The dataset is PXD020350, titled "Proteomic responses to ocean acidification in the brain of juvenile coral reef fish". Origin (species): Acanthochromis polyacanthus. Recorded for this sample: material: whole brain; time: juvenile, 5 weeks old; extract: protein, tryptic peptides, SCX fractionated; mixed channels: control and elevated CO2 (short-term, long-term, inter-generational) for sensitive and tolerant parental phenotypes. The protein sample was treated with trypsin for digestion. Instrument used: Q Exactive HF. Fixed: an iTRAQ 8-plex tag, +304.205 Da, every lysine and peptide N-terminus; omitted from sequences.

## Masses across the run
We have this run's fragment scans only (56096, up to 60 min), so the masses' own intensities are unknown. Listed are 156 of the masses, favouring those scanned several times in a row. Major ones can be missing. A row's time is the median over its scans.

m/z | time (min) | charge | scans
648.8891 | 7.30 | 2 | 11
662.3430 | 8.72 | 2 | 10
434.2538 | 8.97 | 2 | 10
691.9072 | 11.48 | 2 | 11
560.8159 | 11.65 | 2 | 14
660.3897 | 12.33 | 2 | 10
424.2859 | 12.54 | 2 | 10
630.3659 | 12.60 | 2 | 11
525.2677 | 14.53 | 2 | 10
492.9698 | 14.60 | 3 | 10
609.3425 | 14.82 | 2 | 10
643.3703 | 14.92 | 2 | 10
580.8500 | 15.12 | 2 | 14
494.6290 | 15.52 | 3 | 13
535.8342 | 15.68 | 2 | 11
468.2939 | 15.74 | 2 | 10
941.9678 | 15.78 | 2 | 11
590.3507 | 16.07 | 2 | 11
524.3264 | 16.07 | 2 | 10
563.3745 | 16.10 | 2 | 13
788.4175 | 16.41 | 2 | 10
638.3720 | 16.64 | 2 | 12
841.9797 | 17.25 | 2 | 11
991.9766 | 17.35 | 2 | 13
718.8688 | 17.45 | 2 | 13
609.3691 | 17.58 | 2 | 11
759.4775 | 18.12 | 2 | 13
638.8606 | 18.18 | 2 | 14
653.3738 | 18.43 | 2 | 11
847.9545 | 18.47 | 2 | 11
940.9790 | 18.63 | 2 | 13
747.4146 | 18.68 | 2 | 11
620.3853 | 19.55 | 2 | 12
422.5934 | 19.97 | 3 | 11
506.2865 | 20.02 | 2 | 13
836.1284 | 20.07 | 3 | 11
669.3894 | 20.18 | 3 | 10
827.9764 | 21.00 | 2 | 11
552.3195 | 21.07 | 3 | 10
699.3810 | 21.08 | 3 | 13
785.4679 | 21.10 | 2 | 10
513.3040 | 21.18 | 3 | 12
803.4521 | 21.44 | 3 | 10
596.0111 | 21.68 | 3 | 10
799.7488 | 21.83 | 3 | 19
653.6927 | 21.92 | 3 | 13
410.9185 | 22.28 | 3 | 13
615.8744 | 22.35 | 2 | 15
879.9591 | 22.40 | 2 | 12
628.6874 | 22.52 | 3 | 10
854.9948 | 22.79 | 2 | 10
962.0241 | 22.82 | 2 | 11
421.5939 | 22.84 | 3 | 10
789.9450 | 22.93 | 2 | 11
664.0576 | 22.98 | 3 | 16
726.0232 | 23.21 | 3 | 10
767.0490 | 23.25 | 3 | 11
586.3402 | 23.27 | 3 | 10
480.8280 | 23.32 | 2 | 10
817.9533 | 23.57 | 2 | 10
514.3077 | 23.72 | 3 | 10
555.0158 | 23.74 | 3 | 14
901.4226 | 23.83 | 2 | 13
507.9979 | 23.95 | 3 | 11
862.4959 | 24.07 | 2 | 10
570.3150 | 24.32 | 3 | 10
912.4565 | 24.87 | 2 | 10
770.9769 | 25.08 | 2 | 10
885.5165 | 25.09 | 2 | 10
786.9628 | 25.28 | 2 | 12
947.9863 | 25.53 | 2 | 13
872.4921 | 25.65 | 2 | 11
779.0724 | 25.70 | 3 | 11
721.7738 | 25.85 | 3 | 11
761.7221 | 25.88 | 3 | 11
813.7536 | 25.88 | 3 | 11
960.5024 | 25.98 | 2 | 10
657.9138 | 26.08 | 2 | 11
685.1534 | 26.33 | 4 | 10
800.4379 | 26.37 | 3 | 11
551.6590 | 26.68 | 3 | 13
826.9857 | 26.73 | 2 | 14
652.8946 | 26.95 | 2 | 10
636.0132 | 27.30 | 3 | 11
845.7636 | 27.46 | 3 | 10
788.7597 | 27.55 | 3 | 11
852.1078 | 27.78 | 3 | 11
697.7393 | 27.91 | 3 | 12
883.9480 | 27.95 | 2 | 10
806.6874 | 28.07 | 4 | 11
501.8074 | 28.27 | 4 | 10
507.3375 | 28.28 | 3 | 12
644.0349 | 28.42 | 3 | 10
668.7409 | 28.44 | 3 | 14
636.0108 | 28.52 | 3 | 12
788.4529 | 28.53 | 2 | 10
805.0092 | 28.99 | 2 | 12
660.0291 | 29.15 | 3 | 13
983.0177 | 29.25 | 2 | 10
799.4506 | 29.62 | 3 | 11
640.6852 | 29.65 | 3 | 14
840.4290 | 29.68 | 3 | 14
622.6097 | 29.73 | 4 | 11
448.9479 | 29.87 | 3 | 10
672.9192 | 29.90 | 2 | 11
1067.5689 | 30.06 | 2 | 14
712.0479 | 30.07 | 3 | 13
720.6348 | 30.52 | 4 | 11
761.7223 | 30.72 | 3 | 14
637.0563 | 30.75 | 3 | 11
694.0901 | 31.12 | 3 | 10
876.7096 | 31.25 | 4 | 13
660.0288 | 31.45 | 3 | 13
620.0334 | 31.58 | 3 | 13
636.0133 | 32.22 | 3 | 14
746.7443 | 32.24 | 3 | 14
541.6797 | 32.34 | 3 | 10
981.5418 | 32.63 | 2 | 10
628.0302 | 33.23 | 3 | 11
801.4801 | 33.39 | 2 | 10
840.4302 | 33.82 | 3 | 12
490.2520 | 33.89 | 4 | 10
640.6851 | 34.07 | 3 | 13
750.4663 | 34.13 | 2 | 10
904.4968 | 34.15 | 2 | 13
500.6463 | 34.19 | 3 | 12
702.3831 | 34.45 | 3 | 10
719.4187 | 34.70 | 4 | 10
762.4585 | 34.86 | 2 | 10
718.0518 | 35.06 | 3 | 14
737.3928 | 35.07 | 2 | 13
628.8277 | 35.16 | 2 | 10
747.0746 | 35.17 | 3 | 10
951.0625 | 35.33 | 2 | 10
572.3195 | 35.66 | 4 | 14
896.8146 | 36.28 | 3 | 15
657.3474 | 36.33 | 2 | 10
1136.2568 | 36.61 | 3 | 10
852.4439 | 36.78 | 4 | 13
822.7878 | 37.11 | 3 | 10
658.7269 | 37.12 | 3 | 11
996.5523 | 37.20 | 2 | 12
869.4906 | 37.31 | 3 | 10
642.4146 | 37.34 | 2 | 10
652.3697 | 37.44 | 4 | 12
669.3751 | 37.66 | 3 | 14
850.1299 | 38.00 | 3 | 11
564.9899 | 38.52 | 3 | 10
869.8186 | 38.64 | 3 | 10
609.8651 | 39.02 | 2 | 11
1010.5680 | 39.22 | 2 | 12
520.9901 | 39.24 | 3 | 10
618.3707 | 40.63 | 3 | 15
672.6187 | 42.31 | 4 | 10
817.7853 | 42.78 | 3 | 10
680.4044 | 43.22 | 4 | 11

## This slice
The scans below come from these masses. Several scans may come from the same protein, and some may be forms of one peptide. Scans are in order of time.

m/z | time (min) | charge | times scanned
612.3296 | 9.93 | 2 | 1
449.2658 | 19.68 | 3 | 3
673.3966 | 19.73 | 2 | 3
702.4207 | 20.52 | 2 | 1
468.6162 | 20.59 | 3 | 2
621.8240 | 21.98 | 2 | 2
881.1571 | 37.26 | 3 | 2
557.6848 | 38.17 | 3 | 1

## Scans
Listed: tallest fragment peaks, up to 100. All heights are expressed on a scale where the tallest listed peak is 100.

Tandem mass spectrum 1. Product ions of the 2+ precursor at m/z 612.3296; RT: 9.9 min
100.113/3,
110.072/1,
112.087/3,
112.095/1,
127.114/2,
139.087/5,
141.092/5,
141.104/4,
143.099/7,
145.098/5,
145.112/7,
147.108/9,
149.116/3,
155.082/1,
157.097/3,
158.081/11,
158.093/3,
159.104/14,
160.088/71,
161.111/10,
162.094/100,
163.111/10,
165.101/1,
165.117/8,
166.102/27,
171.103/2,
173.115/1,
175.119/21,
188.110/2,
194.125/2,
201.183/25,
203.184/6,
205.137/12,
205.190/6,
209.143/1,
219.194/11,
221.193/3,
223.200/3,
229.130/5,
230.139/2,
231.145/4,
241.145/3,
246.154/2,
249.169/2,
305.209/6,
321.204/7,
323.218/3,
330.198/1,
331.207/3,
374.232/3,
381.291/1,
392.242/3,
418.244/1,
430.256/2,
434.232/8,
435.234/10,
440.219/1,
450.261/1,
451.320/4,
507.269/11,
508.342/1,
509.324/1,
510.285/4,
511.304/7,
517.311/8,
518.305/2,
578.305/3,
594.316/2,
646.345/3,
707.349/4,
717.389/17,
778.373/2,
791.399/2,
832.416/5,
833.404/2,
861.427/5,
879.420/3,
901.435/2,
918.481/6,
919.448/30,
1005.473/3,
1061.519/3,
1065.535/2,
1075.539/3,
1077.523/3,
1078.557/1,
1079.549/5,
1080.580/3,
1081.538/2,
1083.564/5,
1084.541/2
Sequences that fit:
1) SDAEATVAR [99%]
Labelled peaks: 112.087 R-NH3 immonium; 158.093 y1-NH3; 175.119 y1; 229.130 y2-NH3; 246.154 y2; 305.209 cleaved tag; 392.242 b1; 507.269 b2; 517.311 y5; 578.305 b3; 646.345 y6; 707.349 b4; 717.389 y7; 778.373 b5; 832.416 y8; 861.427 b6-H2O; 879.420 b6

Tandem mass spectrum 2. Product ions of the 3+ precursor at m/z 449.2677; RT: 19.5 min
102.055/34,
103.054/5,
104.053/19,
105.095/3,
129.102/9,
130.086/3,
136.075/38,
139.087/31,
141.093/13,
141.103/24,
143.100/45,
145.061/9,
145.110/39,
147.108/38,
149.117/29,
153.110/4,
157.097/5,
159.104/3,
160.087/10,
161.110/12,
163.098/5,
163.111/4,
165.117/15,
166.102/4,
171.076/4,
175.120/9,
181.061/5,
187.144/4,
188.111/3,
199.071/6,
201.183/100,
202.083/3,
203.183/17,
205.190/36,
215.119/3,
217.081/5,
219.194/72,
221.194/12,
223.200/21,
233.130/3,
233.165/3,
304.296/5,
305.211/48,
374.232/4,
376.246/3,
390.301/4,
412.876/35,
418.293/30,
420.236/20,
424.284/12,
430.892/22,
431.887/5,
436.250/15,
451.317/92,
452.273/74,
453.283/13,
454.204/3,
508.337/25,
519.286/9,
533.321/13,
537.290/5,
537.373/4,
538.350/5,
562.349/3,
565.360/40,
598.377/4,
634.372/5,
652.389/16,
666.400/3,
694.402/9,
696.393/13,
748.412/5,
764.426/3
Sequences that fit:
1) FLESGGK [95%]
Labelled peaks: 102.055 E immonium; 305.211 cleaved tag; 424.284 a1; 451.317 y1; 452.273 b1; 508.337 y2; 537.373 a2; 565.360 b2; 634.372 y4-H2O; 652.389 y4; 666.400 a3; 694.402 b3

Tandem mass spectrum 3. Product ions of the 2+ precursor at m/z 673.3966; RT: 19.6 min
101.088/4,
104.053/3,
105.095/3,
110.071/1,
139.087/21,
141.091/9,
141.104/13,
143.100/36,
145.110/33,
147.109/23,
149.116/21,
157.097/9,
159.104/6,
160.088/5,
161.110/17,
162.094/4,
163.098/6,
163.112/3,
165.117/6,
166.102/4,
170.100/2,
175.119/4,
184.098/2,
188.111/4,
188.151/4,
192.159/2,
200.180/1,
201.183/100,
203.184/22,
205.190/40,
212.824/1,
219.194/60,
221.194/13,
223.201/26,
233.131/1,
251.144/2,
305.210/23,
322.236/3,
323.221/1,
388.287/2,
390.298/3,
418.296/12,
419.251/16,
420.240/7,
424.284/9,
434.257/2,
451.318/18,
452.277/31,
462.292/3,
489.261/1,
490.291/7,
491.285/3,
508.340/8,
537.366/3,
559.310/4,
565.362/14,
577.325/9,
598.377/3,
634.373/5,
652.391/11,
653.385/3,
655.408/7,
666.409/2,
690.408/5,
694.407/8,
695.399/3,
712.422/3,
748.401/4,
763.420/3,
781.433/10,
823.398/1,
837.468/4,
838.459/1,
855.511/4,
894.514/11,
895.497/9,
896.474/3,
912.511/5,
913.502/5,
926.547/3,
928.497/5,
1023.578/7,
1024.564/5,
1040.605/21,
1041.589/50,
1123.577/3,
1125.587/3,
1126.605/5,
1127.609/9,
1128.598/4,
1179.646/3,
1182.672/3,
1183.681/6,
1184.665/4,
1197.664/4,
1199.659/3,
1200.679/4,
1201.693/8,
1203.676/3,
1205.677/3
Same neutral mass as scan 2, in a different charge state and at about the same time. Shared peaks include scan 2's b1, b2, b3, y1, y2 and y4.
Sequences that fit:
1) FLESGGK [99%]
Labelled peaks: 305.210 cleaved tag; 424.284 a1; 451.318 y1; 452.277 b1; 508.340 y2; 537.366 a2; 565.362 b2; 634.373 y4-H2O; 652.391 y4; 666.409 a3; 694.407 b3; 763.420 b4-H2O; 781.433 b4; 838.459 b5; 894.514 y6

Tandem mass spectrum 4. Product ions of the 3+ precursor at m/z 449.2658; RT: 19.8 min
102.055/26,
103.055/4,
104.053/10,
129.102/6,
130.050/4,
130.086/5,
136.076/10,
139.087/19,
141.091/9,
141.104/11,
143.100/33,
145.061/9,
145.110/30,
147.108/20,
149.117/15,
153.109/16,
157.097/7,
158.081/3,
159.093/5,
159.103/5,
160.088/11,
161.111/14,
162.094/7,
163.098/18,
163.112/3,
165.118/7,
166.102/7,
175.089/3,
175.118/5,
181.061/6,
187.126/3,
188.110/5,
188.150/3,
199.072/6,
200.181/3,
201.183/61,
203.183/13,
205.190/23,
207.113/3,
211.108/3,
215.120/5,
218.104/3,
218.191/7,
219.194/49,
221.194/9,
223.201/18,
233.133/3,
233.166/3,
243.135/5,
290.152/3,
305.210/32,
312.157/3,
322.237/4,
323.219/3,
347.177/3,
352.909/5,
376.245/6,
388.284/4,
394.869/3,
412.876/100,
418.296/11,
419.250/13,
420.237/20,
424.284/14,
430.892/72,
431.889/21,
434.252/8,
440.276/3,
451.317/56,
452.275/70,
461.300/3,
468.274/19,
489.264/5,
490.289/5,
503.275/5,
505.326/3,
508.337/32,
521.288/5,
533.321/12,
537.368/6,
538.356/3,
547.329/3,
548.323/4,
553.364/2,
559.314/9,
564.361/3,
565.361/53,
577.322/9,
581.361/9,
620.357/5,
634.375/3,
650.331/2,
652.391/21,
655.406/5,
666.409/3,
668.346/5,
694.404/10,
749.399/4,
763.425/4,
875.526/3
The same neutral mass as scan 3, in a different charge state and at about the same time. Shared peaks include that scan's b1, b2, b3, y1, y2 and y4.
Sequences that fit:
1) FLESGGK [90%]
Labelled peaks: 102.055 E immonium; 305.210 cleaved tag; 424.284 a1; 451.317 y1; 452.275 b1; 508.337 y2; 537.368 a2; 548.323 y3-NH3; 565.361 b2; 634.375 y4-H2O; 652.391 y4; 666.409 a3; 694.404 b3; 763.425 b4-H2O

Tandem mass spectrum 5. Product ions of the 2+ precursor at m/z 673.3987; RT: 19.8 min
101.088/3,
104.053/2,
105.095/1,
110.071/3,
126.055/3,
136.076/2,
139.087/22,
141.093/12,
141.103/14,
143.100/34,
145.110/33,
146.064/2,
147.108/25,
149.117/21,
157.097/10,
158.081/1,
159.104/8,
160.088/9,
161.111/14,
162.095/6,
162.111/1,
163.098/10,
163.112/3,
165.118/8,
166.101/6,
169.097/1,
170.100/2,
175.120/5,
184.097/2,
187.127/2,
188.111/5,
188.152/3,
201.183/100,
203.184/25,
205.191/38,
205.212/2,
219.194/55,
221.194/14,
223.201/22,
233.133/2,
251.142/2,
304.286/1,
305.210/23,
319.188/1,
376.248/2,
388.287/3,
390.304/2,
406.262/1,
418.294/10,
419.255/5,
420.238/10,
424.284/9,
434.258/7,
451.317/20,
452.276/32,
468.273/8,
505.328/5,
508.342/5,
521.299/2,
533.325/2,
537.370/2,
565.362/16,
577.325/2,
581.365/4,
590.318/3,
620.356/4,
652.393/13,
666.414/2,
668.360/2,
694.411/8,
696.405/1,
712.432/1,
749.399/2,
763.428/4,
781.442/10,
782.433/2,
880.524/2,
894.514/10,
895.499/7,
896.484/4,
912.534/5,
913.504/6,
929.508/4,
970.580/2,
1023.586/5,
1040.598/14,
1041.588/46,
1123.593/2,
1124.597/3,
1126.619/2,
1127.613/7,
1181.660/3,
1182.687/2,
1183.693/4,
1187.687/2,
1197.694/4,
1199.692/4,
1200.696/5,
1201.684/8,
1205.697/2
The same neutral mass as scan 2, in a different charge state and at about the same time. The peaks in common include scan 2's b1, b2, b3, y1, y2 and y4.
Sequences that fit:
1) FLESGGK [98%]
Labelled peaks: 305.210 cleaved tag; 424.284 a1; 451.317 y1; 452.276 b1; 508.342 y2; 537.370 a2; 565.362 b2; 652.393 y4; 666.414 a3; 694.411 b3; 763.428 b4-H2O; 781.442 b4; 894.514 y6; 895.499 b6

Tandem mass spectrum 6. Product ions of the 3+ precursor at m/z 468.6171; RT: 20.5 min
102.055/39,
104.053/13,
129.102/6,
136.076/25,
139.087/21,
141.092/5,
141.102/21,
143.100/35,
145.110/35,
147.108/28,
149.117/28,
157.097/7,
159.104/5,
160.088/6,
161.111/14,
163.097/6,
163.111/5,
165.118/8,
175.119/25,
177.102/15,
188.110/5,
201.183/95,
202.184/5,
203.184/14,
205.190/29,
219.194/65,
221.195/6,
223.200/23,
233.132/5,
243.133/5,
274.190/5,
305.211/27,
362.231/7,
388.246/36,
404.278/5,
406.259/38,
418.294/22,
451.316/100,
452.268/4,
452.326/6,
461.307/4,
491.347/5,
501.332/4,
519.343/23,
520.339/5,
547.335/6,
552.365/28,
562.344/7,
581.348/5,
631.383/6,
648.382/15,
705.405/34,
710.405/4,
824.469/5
Sequences that fit:
1) TLEGFTK [99%]
Labelled peaks: 102.055 E immonium; 305.211 cleaved tag; 406.259 b1; 451.316 y1; 491.347 a2; 501.332 b2-H2O; 519.343 b2; 552.365 y2; 648.382 b3; 705.405 b4

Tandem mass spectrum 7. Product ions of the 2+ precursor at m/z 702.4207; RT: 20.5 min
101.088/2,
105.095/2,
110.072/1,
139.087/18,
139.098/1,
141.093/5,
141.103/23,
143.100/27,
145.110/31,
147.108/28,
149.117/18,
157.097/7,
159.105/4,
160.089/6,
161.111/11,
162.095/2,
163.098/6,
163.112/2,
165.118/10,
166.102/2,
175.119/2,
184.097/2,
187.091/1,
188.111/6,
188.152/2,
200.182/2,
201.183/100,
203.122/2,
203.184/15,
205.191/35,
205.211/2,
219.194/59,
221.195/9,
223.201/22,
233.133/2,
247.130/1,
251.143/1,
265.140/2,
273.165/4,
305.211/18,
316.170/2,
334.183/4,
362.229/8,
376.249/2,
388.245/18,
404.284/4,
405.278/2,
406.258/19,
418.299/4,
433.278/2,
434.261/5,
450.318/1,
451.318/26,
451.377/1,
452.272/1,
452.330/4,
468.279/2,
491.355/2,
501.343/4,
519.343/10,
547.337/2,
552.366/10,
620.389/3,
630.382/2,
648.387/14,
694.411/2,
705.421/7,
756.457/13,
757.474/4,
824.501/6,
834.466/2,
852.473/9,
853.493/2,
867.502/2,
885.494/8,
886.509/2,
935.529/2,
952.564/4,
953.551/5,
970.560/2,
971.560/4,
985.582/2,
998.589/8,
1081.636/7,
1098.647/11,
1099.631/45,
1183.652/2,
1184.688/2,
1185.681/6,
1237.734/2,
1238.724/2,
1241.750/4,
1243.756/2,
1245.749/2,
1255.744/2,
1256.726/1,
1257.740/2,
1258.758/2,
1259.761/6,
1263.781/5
Same neutral mass as scan 6, at another charge and at about the same time. The peaks in common include scan 6's b1, b2, b3, b4, y1 and y2.
Sequences that fit:
1) TLEGFTK [99%]
Labelled peaks: 305.211 cleaved tag; 406.258 b1; 451.318 y1; 491.355 a2; 501.343 b2-H2O; 519.343 b2; 552.366 y2; 620.389 a3; 630.382 b3-H2O; 648.387 b3; 705.421 b4; 756.457 y4; 834.466 b5-H2O; 852.473 b5; 867.502 y5-H2O; 885.494 y5; 935.529 b6-H2O; 998.589 y6

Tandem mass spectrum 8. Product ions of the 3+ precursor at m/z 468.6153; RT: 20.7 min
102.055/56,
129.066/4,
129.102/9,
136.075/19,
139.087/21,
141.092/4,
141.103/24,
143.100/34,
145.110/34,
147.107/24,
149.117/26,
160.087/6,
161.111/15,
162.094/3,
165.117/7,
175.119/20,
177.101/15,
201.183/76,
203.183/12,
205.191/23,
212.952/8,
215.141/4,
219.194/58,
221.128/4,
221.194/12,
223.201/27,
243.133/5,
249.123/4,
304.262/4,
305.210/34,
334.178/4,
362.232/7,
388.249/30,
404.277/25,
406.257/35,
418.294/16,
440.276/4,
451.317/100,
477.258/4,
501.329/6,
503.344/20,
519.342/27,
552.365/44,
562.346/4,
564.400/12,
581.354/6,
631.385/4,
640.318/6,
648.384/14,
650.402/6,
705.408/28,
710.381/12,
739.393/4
The same neutral mass as scan 7, at another charge and at about the same time. Shared peaks include scan 7's b1, b2, b3, b4, y1 and y2.
Sequences that fit:
1) TLEGFTK [99%]
Labelled peaks: 102.055 E immonium; 305.210 cleaved tag; 406.257 b1; 451.317 y1; 501.329 b2-H2O; 519.342 b2; 552.365 y2; 648.384 b3; 705.408 b4

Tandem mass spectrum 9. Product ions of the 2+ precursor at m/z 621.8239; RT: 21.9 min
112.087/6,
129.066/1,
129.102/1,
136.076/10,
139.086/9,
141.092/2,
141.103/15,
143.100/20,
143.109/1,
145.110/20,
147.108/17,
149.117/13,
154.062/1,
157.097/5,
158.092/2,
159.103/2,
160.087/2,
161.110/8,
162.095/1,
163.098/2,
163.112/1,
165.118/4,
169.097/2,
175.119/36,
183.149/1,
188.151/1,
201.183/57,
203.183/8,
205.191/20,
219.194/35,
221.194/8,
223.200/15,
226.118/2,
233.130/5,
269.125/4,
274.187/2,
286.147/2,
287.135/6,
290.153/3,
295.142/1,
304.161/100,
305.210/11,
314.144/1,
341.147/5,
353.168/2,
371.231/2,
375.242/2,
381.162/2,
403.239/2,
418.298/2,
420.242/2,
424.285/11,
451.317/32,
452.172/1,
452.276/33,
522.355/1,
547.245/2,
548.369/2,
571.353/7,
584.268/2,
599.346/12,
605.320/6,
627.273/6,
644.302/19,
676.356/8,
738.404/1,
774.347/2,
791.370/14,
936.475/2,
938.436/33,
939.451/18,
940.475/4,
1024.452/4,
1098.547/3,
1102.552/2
Sequences that fit:
1) FFPAGDER [98%]
Labelled peaks: 112.087 R-NH3 immonium; 158.092 y1-NH3; 175.119 y1; 226.118 internal PAG; 286.147 y2-H2O; 287.135 y2-NH3; 304.161 y2; 305.210 cleaved tag; 314.144 y6-NH3++; 341.147 internal PAGD; 424.285 a1; 452.276 b1; 547.245 y5; 571.353 a2; 599.346 b2; 627.273 y6-NH3; 644.302 y6; 774.347 y7-NH3; 791.370 y7

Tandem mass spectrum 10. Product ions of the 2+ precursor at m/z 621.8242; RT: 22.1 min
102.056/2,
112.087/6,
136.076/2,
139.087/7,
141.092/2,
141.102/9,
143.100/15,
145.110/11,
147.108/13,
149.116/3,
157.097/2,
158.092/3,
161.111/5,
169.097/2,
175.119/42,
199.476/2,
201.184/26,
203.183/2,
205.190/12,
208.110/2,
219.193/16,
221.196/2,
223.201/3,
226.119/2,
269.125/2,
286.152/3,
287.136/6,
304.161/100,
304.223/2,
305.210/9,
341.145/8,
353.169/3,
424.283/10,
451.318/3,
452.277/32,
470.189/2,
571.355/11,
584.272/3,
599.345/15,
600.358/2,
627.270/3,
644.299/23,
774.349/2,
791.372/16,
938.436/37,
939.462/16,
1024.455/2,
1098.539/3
The same precursor as scan 9 and at about the same time. Shared peaks include that scan's b1, b2, y1, y2, y6 and y7.
Sequences that fit:
1) FFPAGDER [90%]
Labelled peaks: 102.056 E immonium; 112.087 R-NH3 immonium; 141.102 internal PA-CO; 158.092 y1-NH3; 169.097 internal PA; 175.119 y1; 226.119 internal PAG; 286.152 y2-H2O; 287.136 y2-NH3; 304.161 y2; 305.210 cleaved tag; 341.145 internal PAGD; 424.283 a1; 452.277 b1; 470.189 internal PAGDE; 571.355 a2; 599.345 b2; 627.270 y6-NH3; 644.299 y6; 774.349 y7-NH3; 791.372 y7

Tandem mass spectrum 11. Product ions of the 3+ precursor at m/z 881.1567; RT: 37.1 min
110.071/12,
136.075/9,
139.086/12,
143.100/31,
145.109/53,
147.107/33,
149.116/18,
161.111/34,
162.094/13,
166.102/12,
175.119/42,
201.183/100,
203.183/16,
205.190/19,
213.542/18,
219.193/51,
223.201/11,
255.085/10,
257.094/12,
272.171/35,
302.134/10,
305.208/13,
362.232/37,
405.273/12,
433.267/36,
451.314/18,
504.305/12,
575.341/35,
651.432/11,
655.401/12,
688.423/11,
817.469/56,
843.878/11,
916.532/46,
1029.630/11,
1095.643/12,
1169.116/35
Sequences that fit:
1) GAAALEVISETAEQAAAVQVRPR [99%]
Labelled peaks: 175.119 y1; 272.171 y2; 302.134 internal ETA; 362.232 b1; 405.273 a2; 433.267 b2; 504.305 b3; 575.341 b4; 655.401 y5; 688.423 b5; 817.469 b6; 916.532 b7; 1029.630 b8; 1095.643 y10

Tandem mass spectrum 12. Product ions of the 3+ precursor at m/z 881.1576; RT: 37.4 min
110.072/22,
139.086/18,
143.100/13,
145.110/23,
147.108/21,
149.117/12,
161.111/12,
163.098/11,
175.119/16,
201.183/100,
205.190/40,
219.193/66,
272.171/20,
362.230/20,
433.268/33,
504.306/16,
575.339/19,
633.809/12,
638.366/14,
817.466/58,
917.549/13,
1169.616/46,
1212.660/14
The same precursor as scan 11 and at about the same time. Recurring here: that scan's b1, b2, b3, b4, b6, y1 and y2.
Sequences that fit:
1) GAAALEVISETAEQAAAVQVRPR [90%]
Labelled peaks: 175.119 y1; 272.171 y2; 362.230 b1; 433.268 b2; 504.306 b3; 575.339 b4; 638.366 y5-NH3; 817.466 b6

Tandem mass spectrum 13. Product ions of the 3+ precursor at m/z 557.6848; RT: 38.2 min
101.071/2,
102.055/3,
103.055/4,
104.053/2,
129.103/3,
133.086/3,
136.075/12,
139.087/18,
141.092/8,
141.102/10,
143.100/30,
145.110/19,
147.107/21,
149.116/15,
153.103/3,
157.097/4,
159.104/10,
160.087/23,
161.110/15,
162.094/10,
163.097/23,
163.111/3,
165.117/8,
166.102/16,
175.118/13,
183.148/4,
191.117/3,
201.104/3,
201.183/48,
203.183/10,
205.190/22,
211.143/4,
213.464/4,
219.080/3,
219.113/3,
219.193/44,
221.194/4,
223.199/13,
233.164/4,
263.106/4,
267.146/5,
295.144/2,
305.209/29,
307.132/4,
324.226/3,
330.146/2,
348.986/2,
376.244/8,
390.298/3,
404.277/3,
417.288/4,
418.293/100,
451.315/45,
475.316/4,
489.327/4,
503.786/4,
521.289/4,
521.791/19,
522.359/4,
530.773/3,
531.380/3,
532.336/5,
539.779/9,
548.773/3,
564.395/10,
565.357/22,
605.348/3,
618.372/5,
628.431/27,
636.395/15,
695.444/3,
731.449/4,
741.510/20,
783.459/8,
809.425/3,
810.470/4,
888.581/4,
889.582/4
Sequences that fit:
1) IPILFFANK [99%]
Labelled peaks: 305.209 cleaved tag; 324.226 internal PIL; 390.298 a1; 418.293 b1; 451.315 y1; 565.357 y2; 628.431 b3; 636.395 y3; 741.510 b4; 783.459 y4; 888.581 b5; 889.582 b5 13C

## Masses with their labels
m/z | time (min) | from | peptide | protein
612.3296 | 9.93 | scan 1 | SDAEATVAR | Solute carrier family 30 member 1a (A0A3Q1FKN7)
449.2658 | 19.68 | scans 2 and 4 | FLESGGK | Protein disulfide-isomerase (A0A3Q1E912)
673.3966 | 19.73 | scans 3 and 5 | FLESGGK | Protein disulfide-isomerase (A0A3Q1E912)
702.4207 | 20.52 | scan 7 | TLEGFTK | Protein disulfide-isomerase (A0A3Q1E912)
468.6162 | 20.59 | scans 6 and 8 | TLEGFTK | Protein disulfide-isomerase (A0A3Q1E912)
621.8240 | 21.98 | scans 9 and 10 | FFPAGDER | Protein disulfide-isomerase (A0A3Q1E912)
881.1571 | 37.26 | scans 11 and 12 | GAAALEVISETAEQAAAVQVRPR | Solute carrier family 30 member 1a (A0A3Q1FKN7)
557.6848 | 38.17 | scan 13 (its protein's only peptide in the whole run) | IPILFFANK | ADP-ribosylation factor-like protein 6 (A0A3Q1GUU4) (rests on one peptide)

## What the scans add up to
- Scans 1, 11 and 12: 2 peptides of Solute carrier family 30 member 1a (A0A3Q1FKN7). These scans cover residues 452-483 of its 489 residues.
- Scans 2, 3, 4, 5, 6, 7, 8, 9 and 10: 3 peptides of Protein disulfide-isomerase (A0A3Q1E912). These scans cover residues 444-451 and 461-474 of its 513 residues.